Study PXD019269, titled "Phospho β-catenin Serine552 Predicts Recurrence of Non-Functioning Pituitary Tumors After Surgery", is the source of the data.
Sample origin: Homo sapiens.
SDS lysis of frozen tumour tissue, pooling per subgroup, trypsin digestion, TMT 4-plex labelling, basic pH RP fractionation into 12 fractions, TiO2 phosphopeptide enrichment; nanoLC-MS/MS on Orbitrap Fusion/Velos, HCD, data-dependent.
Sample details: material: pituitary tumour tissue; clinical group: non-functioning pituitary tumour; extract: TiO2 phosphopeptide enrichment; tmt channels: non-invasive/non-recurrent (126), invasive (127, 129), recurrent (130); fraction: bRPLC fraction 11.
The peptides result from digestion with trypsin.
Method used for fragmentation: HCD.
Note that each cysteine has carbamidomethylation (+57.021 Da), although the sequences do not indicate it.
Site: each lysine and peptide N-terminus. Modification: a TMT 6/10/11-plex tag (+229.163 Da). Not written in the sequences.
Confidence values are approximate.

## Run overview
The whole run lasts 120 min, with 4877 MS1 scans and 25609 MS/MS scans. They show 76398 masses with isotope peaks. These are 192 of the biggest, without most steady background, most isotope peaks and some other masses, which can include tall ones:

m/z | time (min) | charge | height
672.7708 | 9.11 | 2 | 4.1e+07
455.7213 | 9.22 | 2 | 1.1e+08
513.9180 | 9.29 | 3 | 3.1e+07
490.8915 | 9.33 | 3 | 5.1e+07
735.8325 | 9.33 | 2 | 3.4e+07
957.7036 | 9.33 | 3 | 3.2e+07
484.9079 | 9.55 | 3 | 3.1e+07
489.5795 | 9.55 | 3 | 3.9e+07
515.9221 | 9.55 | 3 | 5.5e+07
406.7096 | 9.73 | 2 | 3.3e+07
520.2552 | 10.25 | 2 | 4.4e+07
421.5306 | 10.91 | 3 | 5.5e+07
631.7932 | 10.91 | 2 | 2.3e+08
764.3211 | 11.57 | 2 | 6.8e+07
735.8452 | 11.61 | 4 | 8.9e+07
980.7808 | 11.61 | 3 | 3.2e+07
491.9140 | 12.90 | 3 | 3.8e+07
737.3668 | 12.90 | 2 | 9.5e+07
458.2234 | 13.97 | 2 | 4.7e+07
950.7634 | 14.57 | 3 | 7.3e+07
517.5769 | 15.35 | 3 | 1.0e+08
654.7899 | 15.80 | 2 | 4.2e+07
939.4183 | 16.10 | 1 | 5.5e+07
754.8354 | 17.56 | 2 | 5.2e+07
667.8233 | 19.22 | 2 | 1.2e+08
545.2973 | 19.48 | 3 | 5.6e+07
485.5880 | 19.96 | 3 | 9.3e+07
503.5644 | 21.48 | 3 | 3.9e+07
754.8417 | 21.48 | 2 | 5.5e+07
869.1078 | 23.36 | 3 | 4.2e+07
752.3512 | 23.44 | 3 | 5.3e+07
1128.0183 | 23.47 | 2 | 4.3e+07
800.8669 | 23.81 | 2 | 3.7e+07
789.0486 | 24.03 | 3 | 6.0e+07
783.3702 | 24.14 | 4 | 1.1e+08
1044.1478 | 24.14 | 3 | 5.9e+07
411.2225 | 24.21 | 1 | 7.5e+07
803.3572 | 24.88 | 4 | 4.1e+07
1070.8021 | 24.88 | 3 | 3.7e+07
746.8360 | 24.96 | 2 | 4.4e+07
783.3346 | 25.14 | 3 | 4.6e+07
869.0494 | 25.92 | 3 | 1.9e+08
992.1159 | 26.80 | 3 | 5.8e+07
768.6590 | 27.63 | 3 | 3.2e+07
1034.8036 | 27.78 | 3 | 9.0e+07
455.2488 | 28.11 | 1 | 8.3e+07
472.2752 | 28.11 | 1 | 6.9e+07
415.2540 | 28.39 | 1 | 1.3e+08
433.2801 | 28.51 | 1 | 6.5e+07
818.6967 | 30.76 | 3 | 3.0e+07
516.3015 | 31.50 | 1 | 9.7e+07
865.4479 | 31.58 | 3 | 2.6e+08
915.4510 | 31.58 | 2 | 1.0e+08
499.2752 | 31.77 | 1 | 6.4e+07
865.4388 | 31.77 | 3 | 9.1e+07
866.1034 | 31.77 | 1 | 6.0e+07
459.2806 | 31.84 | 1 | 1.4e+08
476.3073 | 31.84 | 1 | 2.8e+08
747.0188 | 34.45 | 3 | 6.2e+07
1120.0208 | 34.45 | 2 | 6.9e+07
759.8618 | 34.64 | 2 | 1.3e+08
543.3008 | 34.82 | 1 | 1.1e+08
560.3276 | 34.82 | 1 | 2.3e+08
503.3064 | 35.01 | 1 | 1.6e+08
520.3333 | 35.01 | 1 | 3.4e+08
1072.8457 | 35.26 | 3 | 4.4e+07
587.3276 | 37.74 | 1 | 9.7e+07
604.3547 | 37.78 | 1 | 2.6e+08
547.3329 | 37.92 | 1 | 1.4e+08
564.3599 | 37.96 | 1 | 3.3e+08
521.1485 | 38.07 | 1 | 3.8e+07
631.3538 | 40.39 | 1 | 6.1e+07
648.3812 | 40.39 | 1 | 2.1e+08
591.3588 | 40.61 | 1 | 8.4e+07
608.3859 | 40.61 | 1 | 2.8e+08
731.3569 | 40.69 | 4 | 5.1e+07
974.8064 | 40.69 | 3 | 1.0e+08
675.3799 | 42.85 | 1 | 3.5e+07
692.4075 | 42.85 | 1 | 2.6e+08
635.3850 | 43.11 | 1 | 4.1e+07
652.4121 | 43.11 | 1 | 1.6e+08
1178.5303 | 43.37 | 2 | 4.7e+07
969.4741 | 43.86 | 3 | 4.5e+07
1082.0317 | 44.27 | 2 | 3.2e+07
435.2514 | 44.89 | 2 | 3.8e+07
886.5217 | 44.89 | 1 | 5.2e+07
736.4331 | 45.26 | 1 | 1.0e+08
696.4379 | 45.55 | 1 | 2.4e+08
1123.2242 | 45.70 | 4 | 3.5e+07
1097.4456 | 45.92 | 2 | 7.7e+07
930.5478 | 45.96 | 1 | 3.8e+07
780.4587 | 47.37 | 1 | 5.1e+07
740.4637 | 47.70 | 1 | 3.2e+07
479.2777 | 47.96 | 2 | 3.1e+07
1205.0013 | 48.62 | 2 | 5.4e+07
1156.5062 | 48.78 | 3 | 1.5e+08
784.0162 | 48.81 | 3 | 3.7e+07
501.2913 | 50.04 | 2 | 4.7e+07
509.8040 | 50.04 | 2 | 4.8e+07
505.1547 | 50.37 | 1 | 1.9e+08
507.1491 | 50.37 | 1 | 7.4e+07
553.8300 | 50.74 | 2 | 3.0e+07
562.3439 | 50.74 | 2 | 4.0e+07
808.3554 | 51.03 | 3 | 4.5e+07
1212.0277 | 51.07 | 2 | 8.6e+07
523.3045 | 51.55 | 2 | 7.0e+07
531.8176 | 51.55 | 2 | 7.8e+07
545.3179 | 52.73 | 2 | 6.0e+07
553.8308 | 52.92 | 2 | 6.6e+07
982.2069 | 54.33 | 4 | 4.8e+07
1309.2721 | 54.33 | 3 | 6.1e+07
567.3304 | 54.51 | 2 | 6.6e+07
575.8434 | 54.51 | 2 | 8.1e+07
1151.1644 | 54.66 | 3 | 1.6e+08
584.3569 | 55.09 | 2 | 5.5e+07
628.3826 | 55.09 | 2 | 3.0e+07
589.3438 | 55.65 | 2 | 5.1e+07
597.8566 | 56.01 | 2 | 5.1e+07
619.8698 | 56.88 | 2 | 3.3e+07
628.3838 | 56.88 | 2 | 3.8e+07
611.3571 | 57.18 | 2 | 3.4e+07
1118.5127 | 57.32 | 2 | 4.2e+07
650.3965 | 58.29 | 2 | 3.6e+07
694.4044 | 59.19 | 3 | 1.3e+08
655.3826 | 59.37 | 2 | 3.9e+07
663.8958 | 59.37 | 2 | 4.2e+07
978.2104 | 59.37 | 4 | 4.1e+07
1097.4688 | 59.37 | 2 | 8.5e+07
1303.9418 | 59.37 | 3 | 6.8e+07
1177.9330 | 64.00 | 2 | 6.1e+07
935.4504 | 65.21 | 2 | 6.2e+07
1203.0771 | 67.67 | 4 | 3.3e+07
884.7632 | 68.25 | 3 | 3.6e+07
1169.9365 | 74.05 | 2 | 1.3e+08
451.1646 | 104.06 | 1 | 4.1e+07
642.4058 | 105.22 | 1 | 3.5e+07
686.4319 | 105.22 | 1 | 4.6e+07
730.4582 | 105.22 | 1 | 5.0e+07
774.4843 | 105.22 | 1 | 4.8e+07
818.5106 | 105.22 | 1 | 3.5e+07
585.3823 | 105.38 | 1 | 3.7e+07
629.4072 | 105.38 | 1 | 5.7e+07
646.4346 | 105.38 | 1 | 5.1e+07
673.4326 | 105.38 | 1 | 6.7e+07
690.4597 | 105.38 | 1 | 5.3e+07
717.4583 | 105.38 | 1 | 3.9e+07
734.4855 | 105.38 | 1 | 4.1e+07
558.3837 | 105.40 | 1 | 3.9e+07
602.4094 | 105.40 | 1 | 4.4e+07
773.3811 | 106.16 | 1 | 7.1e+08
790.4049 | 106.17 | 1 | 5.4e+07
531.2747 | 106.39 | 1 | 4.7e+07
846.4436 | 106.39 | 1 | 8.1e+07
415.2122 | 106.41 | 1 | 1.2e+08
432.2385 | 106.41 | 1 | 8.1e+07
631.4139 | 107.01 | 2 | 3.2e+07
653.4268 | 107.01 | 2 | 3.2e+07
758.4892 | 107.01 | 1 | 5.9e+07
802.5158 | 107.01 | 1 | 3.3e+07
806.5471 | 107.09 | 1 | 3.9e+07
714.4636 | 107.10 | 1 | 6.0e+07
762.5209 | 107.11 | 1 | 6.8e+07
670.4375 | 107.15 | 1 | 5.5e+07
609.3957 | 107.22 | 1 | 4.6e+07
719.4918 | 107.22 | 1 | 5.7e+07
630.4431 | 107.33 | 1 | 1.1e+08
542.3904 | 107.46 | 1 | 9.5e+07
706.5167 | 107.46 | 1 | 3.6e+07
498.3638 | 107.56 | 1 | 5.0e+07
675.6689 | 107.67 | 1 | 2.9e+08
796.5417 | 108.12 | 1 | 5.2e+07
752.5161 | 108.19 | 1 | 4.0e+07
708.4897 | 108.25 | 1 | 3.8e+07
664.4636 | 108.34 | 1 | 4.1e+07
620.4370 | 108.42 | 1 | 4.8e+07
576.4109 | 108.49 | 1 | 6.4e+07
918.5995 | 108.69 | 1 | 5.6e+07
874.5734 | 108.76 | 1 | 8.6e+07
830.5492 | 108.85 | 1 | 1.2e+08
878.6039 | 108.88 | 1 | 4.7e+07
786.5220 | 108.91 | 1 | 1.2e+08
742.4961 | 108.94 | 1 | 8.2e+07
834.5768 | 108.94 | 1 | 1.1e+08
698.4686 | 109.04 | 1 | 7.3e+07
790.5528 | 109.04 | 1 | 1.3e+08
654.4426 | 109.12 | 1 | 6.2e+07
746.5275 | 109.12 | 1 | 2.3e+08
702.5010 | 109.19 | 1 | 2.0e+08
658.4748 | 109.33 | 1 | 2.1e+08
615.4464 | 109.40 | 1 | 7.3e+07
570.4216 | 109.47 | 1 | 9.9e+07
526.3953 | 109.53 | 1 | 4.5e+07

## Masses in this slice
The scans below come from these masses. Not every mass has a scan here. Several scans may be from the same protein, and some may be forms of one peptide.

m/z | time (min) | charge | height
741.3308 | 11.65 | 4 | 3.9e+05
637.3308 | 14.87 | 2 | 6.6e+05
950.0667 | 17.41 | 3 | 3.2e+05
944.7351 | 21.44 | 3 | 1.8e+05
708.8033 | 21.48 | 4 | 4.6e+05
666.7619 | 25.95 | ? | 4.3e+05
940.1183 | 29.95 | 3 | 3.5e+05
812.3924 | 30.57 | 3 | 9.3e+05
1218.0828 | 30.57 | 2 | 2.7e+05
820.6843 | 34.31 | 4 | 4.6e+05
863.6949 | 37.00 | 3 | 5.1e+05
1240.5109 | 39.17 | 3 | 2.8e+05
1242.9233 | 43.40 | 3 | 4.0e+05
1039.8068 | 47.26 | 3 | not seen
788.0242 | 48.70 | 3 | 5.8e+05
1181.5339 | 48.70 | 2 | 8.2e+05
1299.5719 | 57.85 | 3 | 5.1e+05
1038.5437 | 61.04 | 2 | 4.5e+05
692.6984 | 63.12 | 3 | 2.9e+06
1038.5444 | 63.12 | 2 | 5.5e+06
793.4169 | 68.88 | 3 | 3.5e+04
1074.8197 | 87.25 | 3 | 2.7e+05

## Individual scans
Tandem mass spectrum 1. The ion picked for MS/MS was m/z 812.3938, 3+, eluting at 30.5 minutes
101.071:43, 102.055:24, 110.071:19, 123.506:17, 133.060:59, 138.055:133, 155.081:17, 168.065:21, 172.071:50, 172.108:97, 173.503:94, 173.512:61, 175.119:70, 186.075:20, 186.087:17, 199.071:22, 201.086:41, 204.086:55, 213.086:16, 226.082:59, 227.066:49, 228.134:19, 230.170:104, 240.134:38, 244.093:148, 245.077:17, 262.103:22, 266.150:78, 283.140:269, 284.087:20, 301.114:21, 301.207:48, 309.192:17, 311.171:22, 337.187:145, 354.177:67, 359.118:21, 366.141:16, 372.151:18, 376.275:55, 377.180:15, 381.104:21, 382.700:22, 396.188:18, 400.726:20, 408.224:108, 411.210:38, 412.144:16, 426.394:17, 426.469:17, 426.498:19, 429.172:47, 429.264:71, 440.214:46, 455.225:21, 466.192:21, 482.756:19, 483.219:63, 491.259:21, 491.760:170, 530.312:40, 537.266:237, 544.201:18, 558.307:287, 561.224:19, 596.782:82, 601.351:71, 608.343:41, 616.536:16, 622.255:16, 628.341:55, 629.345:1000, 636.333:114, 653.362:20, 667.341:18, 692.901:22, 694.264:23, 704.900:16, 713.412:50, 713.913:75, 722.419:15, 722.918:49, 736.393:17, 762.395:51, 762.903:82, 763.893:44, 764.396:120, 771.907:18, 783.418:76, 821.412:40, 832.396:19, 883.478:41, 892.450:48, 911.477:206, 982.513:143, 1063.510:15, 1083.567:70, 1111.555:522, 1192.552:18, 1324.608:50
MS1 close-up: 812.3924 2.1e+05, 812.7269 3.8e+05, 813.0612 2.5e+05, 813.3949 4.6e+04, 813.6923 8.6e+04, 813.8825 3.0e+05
Matched peaks: Imm-Q (101.071), Imm-E (102.055), y1 (133.060), internal PG (155.081), internal GN (172.071), internal GQ (186.087), internal EA (201.086), internal VQ (228.134), whole tag (230.170), internal PAA (240.134), y2-H2O (244.093), y2-NH3 (245.077), y2 (262.103), internal PPA (266.150), internal PGQ (283.140), internal GNE (301.114), b1 (301.207), internal PAAA (311.171), internal PPAA (337.187), internal APGQ (354.177), y3-NH3 (359.118), internal AGNE (372.151), internal PPAAA (408.224), b2 (429.264), internal PAAAE (440.214), internal PGQAE (483.219), a3 (530.312), internal PPAAAE (537.266), y6-NH3 (544.201), b3 (558.307), y6 (561.224), a4 (601.351), b4 (629.345), b6 (783.418), a7 (883.478), b7 (911.477), b8 (982.513), a9 (1083.567), b9 (1111.555), y14 (1324.608)
Best match: AQEAPGQAEPPAAAEVQGAGNEN, 0.99

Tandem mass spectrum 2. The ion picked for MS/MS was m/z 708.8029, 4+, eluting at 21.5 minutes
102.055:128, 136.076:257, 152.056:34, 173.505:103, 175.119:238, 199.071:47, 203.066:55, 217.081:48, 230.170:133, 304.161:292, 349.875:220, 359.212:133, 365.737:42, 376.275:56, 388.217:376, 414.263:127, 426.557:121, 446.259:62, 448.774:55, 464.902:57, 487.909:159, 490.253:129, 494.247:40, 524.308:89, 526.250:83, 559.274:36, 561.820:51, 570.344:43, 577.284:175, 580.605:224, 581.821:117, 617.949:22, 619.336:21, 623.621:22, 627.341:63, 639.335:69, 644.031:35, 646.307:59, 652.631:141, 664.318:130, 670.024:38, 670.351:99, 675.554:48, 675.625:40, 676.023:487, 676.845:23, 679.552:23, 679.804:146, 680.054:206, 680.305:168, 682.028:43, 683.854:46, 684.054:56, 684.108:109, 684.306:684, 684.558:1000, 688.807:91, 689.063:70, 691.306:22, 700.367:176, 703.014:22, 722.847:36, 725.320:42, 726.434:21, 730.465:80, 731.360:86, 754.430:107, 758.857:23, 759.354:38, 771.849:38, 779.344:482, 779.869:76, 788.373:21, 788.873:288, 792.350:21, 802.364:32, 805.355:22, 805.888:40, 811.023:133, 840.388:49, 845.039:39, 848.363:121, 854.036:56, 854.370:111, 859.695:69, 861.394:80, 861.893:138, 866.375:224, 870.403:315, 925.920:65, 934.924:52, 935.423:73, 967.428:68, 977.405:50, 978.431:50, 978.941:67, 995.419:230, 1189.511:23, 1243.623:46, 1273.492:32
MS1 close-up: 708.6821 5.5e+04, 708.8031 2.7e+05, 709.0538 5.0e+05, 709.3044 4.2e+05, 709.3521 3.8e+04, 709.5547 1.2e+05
Matched peaks: Imm-E (102.055), Imm-Y (136.076), y1 (175.119), internal SE-H2O (199.071), internal SD (203.066), internal SE (217.081), whole tag (230.170), y2 (304.161), y6+++ (349.875), b1 (359.212), y7+++ (388.217), y8+++ (426.557), y5++ (446.259), y9+++ (464.902), b2 (490.253), y6++ (524.308), b3-H2O (559.274), b3 (577.284), y7++ (581.821), y8++ (639.335), b4-H2O (646.307), b4 (664.318), parent-H3PO4++++ (684.306), parent-H3PO4++++ M+1 (684.558), y10-H3PO4++ (731.360), b5 (779.344), y11-H3PO4++ (788.873), b6-H2O (848.363), b6 (866.375), y12-H3PO4++ (870.403), y13-H3PO4++ (934.924), y13-H3PO4++ M+1 (935.423), a7 (967.428), b7-H2O (977.405), b7 (995.419)
Best match: EMSSDSEYDS(ph)DDDRTKEER, 0.99

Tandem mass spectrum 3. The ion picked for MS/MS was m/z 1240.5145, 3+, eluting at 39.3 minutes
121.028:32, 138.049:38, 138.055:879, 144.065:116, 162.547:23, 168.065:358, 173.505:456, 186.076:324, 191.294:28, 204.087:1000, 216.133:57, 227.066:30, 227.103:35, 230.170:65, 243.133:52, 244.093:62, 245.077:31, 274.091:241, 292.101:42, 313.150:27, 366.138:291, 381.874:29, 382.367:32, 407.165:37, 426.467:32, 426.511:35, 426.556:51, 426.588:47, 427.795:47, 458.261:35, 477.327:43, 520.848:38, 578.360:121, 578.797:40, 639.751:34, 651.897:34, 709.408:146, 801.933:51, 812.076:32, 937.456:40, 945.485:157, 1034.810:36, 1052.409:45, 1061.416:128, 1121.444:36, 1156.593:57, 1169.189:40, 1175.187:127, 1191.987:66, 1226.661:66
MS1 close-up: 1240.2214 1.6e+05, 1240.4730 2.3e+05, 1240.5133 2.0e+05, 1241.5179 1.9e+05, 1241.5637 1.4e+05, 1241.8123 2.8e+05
Matched peaks: whole tag (230.170), y2-H2O (245.077), b4++ (427.795), b5++ (477.327), b6++ (520.848), b7++ (578.360), b8++ (651.897), b9++ (709.408), b11-NH3++ (801.933)
Best match: AKPVVSDFDSDEEQDEREQS(ph)EGS(ph)GTDDE isolated at M+1, 0.15 or AKPVVSDFDS(ph)DEEQDEREQSEGS(ph)GTDDE isolated at M+1, 0.10 or AKPVVSDFDS(ph)DEEQDEREQS(ph)EGSGTDDE isolated at M+1, 0.10 or AKPVVSDFDSDEEQDEREQS(ph)EGSGT(ph)DDE isolated at M+1, 0.10
Too few site-determining ions to place the modification firmly.

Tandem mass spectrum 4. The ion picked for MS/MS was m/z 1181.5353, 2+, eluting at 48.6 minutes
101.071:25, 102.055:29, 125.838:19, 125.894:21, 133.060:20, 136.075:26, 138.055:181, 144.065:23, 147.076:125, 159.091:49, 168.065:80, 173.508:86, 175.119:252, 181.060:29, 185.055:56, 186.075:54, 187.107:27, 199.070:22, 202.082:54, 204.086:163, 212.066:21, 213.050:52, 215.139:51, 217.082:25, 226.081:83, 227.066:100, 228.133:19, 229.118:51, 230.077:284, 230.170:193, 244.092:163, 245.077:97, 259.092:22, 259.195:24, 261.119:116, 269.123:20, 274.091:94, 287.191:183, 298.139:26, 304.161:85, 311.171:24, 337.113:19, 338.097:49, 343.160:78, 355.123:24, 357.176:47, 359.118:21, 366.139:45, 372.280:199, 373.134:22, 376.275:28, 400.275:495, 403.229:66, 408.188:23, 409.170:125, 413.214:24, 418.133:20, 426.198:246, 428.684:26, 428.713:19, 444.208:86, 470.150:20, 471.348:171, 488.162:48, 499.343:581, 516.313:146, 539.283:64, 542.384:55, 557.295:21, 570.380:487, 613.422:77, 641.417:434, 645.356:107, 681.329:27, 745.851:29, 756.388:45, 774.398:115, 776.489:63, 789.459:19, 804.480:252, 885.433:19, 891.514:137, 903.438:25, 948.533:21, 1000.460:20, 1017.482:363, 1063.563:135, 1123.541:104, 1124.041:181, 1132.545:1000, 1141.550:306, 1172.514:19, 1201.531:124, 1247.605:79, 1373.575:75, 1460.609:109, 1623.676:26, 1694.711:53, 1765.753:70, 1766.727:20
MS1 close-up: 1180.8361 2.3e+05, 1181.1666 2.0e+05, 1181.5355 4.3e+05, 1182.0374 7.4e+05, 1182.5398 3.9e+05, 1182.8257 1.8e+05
Matched peaks: Imm-E (102.055), Imm-Y (136.075), y1 (175.119), internal DN-CO (202.082), internal NE-H2O (226.081), internal VE (229.118), internal DN (230.077), whole tag (230.170), internal NE (244.092), internal EE (259.092), a1 (259.195), b1 (287.191), y2 (304.161), internal NEE-H2O (355.123), internal DNE (359.118), a2 (372.280), internal NEE (373.134), b2 (400.275), y3 (403.229), a3 (471.348), internal DNEE (488.162), b3 (499.343), y4 (516.313), a4 (542.384), b4 (570.380), a5 (613.422), b5 (641.417), y5 (645.356), y6-H2O (756.388), y6 (774.398), a6 (776.489), b6 (804.480), y7-H2O (885.433), b7 (891.514), y7 (903.438), b8 (948.533), y8-NH3 (1000.460), y8 (1017.482), b9 (1063.563), parent-H3PO4++ (1132.545), y10-H3PO4 (1201.531), b11-H3PO4 (1247.605), y12-H3PO4 (1373.575), y13-H3PO4 (1460.609), y14-H3PO4 (1623.676), y15-H3PO4 (1694.711), y16-H3PO4 (1765.753)
Best match: GLVAAYSGDS(ph)DNEEELVER, 0.99

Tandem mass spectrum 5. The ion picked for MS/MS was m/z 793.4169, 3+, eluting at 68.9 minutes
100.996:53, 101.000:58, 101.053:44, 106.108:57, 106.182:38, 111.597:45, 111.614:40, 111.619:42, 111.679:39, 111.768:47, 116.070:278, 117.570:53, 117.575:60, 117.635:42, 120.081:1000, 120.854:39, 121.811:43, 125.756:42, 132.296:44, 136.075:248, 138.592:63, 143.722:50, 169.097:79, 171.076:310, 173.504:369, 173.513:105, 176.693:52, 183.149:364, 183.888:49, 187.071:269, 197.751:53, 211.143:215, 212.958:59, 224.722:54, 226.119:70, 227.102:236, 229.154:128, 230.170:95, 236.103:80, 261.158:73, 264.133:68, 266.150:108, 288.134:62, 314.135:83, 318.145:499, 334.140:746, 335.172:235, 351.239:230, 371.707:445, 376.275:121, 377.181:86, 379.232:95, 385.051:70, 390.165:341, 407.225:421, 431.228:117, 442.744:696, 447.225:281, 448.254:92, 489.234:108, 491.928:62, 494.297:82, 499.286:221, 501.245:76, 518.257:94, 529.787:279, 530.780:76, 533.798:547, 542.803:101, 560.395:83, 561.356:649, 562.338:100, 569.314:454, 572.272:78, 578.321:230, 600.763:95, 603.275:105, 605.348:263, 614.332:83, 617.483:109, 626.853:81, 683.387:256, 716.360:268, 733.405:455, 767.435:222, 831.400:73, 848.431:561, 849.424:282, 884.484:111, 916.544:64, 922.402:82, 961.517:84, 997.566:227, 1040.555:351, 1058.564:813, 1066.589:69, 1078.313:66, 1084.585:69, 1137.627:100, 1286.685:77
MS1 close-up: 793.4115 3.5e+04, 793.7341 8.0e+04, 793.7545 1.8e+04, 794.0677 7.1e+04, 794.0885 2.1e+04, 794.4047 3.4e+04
Matched peaks: y1 (116.070), Imm-F (120.081), y2-H2O (211.143), y2 (229.154), whole tag (230.170), internal PAP (266.150), b4++ (371.707), y4-H2O (379.232), b5++ (407.225), b6++ (442.744), y5 (494.297), b7++ (499.286), b8-H2O++ (533.798), b8++ (542.803), b9-H2O++ (569.314), b9++ (578.321), b3 (605.348), b10++ (626.853), b11++ (683.387), b13++ (767.435), b6 (884.484), b7 (997.566), b8-H2O (1066.589), b9-H2O (1137.627)
Best match: LFDHAALSAPLPAPSS(ph)PPALP, 0.75 or LFDHAALSAPLPAPS(ph)SPPALP, 0.20
Too few site-determining ions to place the modification firmly.

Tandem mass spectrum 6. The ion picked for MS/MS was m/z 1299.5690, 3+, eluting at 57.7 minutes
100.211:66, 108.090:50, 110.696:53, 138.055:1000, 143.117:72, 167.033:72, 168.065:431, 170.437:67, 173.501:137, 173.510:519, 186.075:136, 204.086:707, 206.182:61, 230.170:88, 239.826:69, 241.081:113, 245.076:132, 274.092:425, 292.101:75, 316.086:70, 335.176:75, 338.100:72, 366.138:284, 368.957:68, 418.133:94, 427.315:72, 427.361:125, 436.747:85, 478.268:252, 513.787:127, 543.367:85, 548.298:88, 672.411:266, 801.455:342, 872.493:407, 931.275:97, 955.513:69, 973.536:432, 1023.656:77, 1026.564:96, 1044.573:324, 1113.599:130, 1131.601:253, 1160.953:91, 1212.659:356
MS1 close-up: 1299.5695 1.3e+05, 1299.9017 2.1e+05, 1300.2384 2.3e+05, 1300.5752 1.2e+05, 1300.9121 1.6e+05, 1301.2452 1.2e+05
Matched peaks: whole tag (230.170), b3 (543.367), b4 (672.411), b5 (801.455), b6 (872.493), b7-H2O (955.513), b7 (973.536), b8-H2O (1026.564), b8 (1044.573), b9-H2O (1113.599), b9 (1131.601), b10-H2O (1212.659)
Best match: LTVEEATASVSEGGGLQGISM(ox)KDS(ph)DEEDEEDD, 0.25 or LTVEEATASVSEGGGLQGIS(ph)M(ox)KDSDEEDEEDD, 0.20 or LTVEEATASVS(ph)EGGGLQGISM(ox)KDSDEEDEEDD, 0.10
Too few site-determining ions to place the modification firmly.

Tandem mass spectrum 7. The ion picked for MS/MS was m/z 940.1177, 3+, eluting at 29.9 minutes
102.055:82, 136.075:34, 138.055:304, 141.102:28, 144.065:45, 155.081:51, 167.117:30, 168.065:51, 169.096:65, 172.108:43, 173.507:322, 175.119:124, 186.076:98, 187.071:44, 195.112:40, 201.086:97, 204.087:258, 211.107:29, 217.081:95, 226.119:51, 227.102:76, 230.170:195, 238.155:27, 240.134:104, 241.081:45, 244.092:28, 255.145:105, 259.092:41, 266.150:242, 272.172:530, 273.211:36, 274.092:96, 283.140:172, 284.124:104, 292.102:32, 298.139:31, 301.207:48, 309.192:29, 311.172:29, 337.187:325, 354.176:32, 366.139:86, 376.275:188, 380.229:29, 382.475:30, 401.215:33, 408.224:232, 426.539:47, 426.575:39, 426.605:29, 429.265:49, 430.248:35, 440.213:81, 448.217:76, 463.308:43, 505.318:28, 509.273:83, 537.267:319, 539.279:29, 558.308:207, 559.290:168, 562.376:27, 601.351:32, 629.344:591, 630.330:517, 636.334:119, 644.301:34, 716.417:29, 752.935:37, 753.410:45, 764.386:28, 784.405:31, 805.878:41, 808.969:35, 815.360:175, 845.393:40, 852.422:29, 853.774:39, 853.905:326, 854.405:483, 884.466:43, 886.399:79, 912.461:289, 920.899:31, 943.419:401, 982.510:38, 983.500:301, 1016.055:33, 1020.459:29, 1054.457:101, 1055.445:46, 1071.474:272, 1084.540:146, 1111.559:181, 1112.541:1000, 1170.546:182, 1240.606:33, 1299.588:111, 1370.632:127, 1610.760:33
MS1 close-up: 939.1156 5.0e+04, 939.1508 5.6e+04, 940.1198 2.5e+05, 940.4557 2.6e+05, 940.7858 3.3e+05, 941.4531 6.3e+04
Matched peaks: Imm-E (102.055), internal AP-CO (141.102), internal PG (155.081), internal PP-CO (167.117), internal AP (169.096), y1 (175.119), internal PP (195.112), internal EA (201.086), internal APG (226.119), internal EP (227.102), whole tag (230.170), internal PAA (240.134), internal Q(deam)E-H2O (241.081), internal NE (244.092), y2-NH3 (255.145), internal Q(deam)E (259.092), internal PPA (266.150), y2 (272.172), a1 (273.211), internal PGQ (283.140), internal EAP (298.139), b1 (301.207), internal PAAA (311.172), internal PPAA (337.187), internal APGQ (354.176), y3 (401.215), internal PPAAA (408.224), b2 (430.248), internal PAAAE (440.213), internal PPAAAE (537.267), internal PAAAEV (539.279), b3 (559.290), b4 (630.330), y5 (644.301), b6 (784.405), y7 (815.360), y17-NH3++ (845.393), y17++ (853.905), y17++ M+1 (854.405), a7 (884.466), y8 (886.399), b7 (912.461), y9 (943.419), b8 (983.500), y10-NH3 (1054.457), y10 (1071.474), a9 (1084.540), b9 (1112.541), y11 (1170.546), y12 (1299.588), y13 (1370.632)
Best match: AQ(deam)EAPGQAEPPAAAEVQGAGNENEPR, 0.60 or AQEAPGQ(deam)AEPPAAAEVQGAGNENEPR, 0.25
Too few site-determining ions to place the modification firmly.

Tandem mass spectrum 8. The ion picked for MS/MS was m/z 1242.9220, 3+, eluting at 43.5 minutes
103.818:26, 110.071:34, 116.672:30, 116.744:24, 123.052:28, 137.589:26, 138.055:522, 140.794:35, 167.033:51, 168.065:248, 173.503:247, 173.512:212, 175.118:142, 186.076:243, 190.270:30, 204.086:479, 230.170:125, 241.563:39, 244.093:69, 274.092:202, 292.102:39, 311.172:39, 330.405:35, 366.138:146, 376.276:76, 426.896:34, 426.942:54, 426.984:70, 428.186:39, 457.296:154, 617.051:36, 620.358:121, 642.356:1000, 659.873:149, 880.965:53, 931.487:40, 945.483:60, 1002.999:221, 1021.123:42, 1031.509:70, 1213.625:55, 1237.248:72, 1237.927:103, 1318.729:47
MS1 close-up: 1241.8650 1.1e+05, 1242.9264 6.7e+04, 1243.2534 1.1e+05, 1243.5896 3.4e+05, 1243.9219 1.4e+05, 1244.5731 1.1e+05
Matched peaks: y1 (175.118), whole tag (230.170), internal DGA (244.093), b3 (457.296), b4 (620.358), y5 (642.356), b8++ (659.873), b12++ (880.965), b13++ (945.483), b14++ (1002.999), b15++ (1031.509), parent-NH3+++ (1237.248), b8 (1318.729)
Best match: AGVYPEKDQAENEDGAQENTFSMDPQLER, 0.90

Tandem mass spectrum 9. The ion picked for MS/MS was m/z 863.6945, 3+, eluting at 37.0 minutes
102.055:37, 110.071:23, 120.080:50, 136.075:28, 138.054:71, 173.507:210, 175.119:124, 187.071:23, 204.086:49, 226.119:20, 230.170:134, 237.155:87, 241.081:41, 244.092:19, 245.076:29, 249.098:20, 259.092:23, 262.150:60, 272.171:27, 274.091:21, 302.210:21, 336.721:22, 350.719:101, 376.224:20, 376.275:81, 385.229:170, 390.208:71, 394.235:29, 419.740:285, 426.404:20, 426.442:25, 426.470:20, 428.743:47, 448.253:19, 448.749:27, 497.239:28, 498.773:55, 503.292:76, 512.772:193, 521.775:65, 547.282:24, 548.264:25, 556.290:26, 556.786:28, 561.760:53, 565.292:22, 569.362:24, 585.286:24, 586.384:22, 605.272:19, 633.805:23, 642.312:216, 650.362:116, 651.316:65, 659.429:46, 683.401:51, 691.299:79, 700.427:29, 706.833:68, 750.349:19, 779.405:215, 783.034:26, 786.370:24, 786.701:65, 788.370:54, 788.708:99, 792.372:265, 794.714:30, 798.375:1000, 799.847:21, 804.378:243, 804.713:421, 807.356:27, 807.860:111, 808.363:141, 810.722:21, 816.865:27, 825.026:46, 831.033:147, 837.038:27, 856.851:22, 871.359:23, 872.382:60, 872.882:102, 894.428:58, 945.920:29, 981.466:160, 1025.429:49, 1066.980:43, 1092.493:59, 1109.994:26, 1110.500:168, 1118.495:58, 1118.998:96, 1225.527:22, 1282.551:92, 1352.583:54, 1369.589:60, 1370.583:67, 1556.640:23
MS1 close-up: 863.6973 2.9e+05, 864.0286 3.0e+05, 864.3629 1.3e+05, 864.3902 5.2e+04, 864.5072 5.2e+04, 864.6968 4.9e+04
Matched peaks: Imm-E (102.055), Imm-F (120.080), y1 (175.119), whole tag (230.170), b2++ (237.155), y2 (262.150), b4++ (350.719), b5-H3PO4++ (385.229), y3 (390.208), b7-H3PO4++ (497.239), y4 (503.292), b8-H3PO4++ (561.760), b3-NH3 (569.362), b3 (586.384), b9-H3PO4++ (605.272), y5 (650.362), b4-NH3 (683.401), b11-H3PO4++ (691.299), b4 (700.427), y6 (779.405), parent-H3PO4+++ (831.033), b14-H3PO4++ (856.851), y7 (894.428), y8 (981.466), y9-H2O (1092.493), y9 (1110.500), y10 (1225.527), y11 (1282.551), y12 (1369.589), y12 M+1 (1370.583)
Best match: SRINS(ph)S(ph)GESGDESDEFLQSR, 0.80 or SRINS(ph)SGES(ph)GDESDEFLQSR, 0.10
Too few site-determining ions to place the modification firmly.

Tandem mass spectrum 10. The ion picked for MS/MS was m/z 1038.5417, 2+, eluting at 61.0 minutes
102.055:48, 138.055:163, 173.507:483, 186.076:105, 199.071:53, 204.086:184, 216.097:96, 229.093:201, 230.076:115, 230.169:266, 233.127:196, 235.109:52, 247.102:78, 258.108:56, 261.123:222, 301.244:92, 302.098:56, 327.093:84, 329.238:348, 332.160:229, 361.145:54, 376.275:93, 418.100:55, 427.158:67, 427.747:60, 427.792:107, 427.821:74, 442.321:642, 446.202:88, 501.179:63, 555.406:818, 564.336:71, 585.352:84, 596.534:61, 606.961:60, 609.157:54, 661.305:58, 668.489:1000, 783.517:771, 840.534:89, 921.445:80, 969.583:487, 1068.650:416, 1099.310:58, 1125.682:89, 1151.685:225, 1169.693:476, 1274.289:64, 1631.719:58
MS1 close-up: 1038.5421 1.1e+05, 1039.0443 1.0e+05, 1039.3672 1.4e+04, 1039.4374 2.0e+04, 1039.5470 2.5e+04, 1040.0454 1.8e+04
Matched peaks: Imm-E (102.055), internal NT (216.097), y2-H2O (229.093), y2-NH3 (230.076), whole tag (230.169), internal PY-CO (233.127), internal YA (235.109), y2 (247.102), internal PY (261.123), a1 (301.244), internal DGE (302.098), b1 (329.238), internal PYA (332.160), y3 (361.145), b2 (442.321), internal PYAN (446.202), b3 (555.406), b4 (668.489), b5 (783.517), b6 (840.534), b7 (969.583), b8 (1068.650), b9-H2O (1151.685), b9 (1169.693)
Best match: VLLLDGEVTPYANTNNN, 0.99

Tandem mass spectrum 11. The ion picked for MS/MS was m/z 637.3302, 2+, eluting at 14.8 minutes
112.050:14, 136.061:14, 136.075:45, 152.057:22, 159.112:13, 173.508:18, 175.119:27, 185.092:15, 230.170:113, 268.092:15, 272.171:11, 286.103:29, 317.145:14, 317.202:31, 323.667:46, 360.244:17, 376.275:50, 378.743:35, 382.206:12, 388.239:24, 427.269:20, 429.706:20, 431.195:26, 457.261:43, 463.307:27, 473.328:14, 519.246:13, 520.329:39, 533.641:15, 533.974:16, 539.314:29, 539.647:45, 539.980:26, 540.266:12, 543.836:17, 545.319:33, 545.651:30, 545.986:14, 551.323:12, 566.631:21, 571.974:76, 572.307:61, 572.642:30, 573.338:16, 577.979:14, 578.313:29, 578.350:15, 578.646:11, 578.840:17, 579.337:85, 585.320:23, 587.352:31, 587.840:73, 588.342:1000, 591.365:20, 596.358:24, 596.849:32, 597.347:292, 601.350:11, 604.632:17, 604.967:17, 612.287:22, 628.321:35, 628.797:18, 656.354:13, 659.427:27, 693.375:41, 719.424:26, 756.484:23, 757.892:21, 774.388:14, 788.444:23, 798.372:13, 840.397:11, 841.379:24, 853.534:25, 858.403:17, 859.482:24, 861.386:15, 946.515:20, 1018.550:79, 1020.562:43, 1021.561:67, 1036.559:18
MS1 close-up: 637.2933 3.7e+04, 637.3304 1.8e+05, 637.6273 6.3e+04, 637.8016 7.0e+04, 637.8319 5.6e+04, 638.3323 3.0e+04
Matched peaks: whole tag (230.170), b1 (317.202), a2 (360.244), y1 (376.275), b2 (388.239), b3-H3PO4 (457.261), y2 (463.307), y3 (520.329), b4-H3PO4 (585.320), parent-H3PO4++ (588.342), y4 (591.365), parent-H2O++ (628.321), b5-H3PO4 (656.354), y5 (719.424), y6-H3PO4 (788.444), y7-H3PO4 (859.482)
Best match: SAS(ph)QAGSK, 0.99

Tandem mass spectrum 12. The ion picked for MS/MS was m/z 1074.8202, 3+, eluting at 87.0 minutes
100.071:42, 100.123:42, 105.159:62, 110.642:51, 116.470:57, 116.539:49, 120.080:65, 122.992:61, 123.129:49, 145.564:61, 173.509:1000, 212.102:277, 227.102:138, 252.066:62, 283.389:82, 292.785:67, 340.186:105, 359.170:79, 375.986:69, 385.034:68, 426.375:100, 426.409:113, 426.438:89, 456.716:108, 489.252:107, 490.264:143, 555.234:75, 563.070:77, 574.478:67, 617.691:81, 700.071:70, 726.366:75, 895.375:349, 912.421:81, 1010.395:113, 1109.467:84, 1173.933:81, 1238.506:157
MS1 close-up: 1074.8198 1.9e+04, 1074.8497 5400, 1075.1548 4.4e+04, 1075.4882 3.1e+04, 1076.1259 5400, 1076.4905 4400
Matched peaks: Imm-F (120.080), internal PEI (340.186), internal PNF (359.170), b3 (489.252), y4 (490.264), b6-H3PO4 (726.366), b7 (895.375), b8-H3PO4 (912.421), b8 (1010.395), b9 (1109.467), b10 (1238.506)
Best match: GSDS(ph)PAADVEIEYVTEEPEIYEPNFI, 0.90

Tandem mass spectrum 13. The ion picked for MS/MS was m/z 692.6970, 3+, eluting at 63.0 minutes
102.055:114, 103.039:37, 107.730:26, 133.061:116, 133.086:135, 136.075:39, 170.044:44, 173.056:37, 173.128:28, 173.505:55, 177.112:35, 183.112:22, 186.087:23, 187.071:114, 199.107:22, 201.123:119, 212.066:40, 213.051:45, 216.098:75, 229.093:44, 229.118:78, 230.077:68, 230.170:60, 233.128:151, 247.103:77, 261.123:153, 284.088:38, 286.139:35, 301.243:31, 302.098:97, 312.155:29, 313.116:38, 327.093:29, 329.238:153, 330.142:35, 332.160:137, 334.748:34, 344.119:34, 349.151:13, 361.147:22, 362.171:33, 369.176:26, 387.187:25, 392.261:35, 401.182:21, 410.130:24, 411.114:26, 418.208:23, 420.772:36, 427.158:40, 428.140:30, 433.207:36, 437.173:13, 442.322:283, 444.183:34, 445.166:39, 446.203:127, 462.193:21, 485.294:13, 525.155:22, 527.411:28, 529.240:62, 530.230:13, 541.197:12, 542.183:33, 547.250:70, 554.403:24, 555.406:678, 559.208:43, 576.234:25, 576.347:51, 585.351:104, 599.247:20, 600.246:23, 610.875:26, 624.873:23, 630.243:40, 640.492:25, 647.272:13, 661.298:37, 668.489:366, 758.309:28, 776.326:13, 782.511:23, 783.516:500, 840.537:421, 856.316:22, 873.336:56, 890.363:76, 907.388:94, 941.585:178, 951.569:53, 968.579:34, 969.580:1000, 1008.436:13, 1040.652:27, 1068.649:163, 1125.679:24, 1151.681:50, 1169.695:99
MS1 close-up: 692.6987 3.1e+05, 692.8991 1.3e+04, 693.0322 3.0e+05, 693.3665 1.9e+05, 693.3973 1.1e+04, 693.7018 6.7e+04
Same neutral mass as scan 10, at another charge, but 2 min later. Recurring here: that scan's b4, b5, b6, b7, b8, b9, y2 and y3.
Matched peaks: Imm-E (102.055), y1 (133.061), Imm-Y (136.075), internal DG (173.056), internal VT-CO (173.128), internal VT-H2O (183.112), internal AN (186.087), internal GE (187.071), internal TP (199.107), internal VT (201.123), internal NT (216.098), y2-H2O (229.093), internal LD (229.118), y2-NH3 (230.077), whole tag (230.170), internal PY-CO (233.128), y2 (247.103), internal PY (261.123), internal DGE-H2O (284.088), internal LDG (286.139), a1 (301.243), internal DGE (302.098), b1 (329.238), internal NTN (330.142), internal PYA (332.160), y3-NH3 (344.119), internal YAN (349.151), y3 (361.147), internal TPY (362.171), internal GEVT (387.187), internal TPYA (433.207), b2 (442.322), y4-H2O (444.183), y4-NH3 (445.166), internal PYAN (446.203), y4 (462.193), a3 (527.411), internal PYANT (547.250), b3 (555.406), y5-NH3 (559.208), y5 (576.234), y6-NH3 (630.243), a4 (640.492), y6 (647.272), b4 (668.489), b5 (783.516), b6 (840.537), y8-NH3 (890.363), y8 (907.388), a7 (941.585), b7-H2O (951.569), b7 (969.580), y9 (1008.436), a8 (1040.652), b8 (1068.649), b9-H2O (1151.681), b9 (1169.695)
Best match: VLLLDGEVTPYANTNNN, 0.99

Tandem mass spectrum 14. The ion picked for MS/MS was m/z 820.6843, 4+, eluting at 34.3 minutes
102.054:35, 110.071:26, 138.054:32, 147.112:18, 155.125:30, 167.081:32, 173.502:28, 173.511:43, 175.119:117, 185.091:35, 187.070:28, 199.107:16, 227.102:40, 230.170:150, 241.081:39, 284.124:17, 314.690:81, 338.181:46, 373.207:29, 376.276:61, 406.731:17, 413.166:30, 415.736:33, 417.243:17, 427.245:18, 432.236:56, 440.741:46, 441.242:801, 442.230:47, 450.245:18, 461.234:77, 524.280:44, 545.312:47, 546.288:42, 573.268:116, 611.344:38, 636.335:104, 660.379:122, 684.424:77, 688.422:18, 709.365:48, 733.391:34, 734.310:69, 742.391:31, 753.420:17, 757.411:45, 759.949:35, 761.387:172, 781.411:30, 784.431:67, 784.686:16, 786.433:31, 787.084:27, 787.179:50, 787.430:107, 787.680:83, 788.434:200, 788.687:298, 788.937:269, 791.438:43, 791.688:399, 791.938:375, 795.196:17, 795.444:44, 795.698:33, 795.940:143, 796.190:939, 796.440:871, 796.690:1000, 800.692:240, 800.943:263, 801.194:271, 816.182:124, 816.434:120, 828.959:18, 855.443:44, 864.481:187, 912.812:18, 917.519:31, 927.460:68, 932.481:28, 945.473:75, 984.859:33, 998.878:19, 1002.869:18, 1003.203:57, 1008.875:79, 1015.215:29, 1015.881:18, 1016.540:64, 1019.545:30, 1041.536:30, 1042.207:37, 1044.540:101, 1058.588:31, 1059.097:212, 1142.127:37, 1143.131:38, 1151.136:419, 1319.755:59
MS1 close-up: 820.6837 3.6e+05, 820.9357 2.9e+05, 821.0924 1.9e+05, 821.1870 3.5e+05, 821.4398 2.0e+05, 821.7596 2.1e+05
Matched peaks: Imm-E (102.054), y1 (175.119), whole tag (230.170), b5++ (314.690), internal SVVS (373.207), b7++ (406.731), y3 (417.243), b8-H3PO4++ (441.242), y4 (546.288), b10-H2O++ (573.268), b5-NH3 (611.344), y8++ (759.949), parent-H3PO4++++ (796.190), parent-H3PO4++++ M+1 (796.440), parent-H3PO4++++ M+2 (796.690), parent-H2O++++ (816.182), parent-NH3++++ (816.434), y11++ (917.519), y14++ (1059.097), y16-H2O++ (1142.127), y16++ (1151.136)
Best match: AGGGRPSS(ph)PSPSVVSEKEKEELER, 0.85

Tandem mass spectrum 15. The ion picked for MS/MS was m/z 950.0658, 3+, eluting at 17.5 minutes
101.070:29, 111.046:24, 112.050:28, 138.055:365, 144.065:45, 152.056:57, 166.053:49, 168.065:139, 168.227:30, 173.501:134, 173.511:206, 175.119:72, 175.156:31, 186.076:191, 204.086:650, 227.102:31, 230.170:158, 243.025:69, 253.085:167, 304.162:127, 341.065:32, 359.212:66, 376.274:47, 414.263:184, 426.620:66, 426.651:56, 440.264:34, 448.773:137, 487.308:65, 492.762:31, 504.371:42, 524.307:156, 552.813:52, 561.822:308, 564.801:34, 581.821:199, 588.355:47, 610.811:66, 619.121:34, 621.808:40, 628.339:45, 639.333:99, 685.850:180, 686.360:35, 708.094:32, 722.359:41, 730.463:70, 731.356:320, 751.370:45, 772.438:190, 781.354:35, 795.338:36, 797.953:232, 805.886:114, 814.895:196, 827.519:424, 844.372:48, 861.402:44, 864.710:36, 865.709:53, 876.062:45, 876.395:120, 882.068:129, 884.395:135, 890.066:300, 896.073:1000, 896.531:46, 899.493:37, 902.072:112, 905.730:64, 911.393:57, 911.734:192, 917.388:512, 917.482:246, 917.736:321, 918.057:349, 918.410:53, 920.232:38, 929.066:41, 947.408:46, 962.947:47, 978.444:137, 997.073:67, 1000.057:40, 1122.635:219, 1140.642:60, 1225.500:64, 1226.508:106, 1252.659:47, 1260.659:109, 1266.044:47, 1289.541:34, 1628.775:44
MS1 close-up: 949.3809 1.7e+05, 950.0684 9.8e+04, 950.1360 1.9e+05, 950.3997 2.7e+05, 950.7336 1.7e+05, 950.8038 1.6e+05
Relative to scan 2, the neutral mass is about 15.99 Da heavier. The peaks in common include that scan's b1, y1, y2, y6++, y7++ and y8++. Moved by the same mass: scan 2's b5 to 795.338.
Matched peaks: y1 (175.119), whole tag (230.170), y2 (304.162), b1 (359.212), y6++ (524.307), y7++ (581.821), y8++ (639.333), y10-H3PO4++ (731.356), b5 (795.338), b7-CH4SO (947.408), y14-H3PO4++ (978.444), b9-CH4SO (1225.500)
Best match: EM(ox)SSDSEYDS(ph)DDDRTKEER, 0.55 or EM(ox)SSDS(ph)EYDSDDDRTKEER, 0.35
Too few site-determining ions to place the modification firmly.

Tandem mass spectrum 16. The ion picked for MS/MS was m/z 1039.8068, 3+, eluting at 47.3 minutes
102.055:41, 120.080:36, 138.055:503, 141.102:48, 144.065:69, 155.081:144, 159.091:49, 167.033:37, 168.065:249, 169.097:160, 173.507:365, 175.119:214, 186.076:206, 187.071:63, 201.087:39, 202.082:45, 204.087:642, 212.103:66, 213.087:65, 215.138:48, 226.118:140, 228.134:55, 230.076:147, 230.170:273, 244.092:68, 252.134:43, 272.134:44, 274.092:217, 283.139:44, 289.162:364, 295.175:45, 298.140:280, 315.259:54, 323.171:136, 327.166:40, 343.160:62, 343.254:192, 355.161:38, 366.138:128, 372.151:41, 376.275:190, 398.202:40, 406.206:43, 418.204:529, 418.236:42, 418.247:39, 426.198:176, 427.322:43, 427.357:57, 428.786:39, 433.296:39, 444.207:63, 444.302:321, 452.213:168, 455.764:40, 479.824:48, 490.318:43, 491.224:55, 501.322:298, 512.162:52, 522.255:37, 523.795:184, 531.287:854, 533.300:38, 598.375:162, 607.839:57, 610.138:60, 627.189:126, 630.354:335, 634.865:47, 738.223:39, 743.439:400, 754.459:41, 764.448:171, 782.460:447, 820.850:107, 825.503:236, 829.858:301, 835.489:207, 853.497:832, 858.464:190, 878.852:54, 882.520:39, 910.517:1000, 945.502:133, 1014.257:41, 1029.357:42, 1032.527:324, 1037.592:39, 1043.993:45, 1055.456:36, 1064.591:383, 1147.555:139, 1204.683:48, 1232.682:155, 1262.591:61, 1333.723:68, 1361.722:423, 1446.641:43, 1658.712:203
Matched peaks: Imm-E (102.055), internal PA-CO (141.102), internal GP (155.081), internal PA (169.097), y1 (175.119), internal AE (201.087), internal GPG (212.103), internal PD (213.087), internal AGP (226.118), whole tag (230.170), internal EN (244.092), internal GPP (252.134), y2-NH3 (272.134), internal AGPG (283.139), y2 (289.162), internal PAE (298.140), a1 (315.259), internal PGPA (323.171), b1 (343.254), internal GPAE (355.161), y3 (418.204), b2 (444.302), internal PGPAE (452.213), b3 (501.322), y4 (531.287), b4 (598.375), internal PDS(ph)DD (610.138), y5 (630.354), y6 (743.439), b6-H2O (764.448), b6 (782.460), a7 (825.503), y15-H3PO4++ (829.858), b7-H2O (835.489), b7 (853.497), y7 (858.464), y15++ (878.852), a8 (882.520), b8 (910.517), y8 (945.502), y9 (1032.527), y20-H3PO4++ (1055.456), b10 (1064.591), y10 (1147.555), a12 (1204.683), b12 (1232.682), y11 (1262.591), a13 (1333.723), b13 (1361.722), y13-H3PO4 (1446.641), y15-H3PO4 (1658.712)
Best match: LTGPPSAGPGPAEPDS(ph)DDDSSDLVIENR, 0.99

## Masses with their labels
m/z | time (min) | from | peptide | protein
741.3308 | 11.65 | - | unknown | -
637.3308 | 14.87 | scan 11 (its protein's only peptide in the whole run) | SAS(ph)QAGSK | CENPV (rests on one peptide)
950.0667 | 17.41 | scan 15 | EM(ox)SSDSEYDS(ph)DDDRTKEER (site uncertain) | EIF5B
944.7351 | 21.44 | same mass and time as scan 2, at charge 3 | EMSSDSEYDS(ph)DDDRTKEER | EIF5B
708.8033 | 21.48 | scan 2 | EMSSDSEYDS(ph)DDDRTKEER | EIF5B
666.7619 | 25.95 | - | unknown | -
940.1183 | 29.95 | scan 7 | AQ(deam)EAPGQAEPPAAAEVQGAGNENEPR (uncertain) | NHERF1, if the peptide is right
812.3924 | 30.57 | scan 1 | AQEAPGQAEPPAAAEVQGAGNEN | NHERF1
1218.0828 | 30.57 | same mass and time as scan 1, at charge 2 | AQEAPGQAEPPAAAEVQGAGNEN | NHERF1
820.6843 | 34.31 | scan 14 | AGGGRPSS(ph)PSPSVVSEKEKEELER | CADPS
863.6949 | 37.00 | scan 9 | SRINS(ph)S(ph)GESGDESDEFLQSR (site uncertain) | EIF5B
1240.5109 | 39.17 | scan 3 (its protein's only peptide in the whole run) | AKPVVSDFDSDEEQDEREQS(ph)EGS(ph)GTDDE isolated at M+1 (only a guess) | SMARCA2, if the peptide is right (rests on one peptide)
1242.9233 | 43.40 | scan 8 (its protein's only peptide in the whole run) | AGVYPEKDQAENEDGAQENTFSMDPQLER | DNM2 (rests on one peptide)
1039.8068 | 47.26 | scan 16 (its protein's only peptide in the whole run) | LTGPPSAGPGPAEPDS(ph)DDDSSDLVIENR | PARD6A (rests on one peptide)
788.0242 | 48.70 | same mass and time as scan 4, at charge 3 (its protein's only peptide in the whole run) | GLVAAYSGDS(ph)DNEEELVER | RBM5 (rests on one peptide)
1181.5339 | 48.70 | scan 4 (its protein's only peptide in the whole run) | GLVAAYSGDS(ph)DNEEELVER | RBM5 (rests on one peptide)
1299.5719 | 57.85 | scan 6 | LTVEEATASVSEGGGLQGISM(ox)KDS(ph)DEEDEEDD (only a guess) | CADPS, if the peptide is right
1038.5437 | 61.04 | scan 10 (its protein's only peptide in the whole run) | VLLLDGEVTPYANTNNN | ATP2B4 (rests on one peptide)
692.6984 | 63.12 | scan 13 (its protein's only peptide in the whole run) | VLLLDGEVTPYANTNNN | ATP2B4 (rests on one peptide)
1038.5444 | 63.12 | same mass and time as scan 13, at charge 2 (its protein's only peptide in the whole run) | VLLLDGEVTPYANTNNN | ATP2B4 (rests on one peptide)
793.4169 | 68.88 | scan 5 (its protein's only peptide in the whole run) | LFDHAALSAPLPAPSS(ph)PPALP (site uncertain) | NPDC1 (rests on one peptide)
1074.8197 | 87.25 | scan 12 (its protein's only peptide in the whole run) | GSDS(ph)PAADVEIEYVTEEPEIYEPNFI | SF3B2 (rests on one peptide)

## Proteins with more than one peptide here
- Scans 2, 9 and 15: 2 peptides of Eukaryotic translation initiation factor 5B (EIF5B, O60841). These scans cover residues 178-197 and 586-604 of its 1220 residues.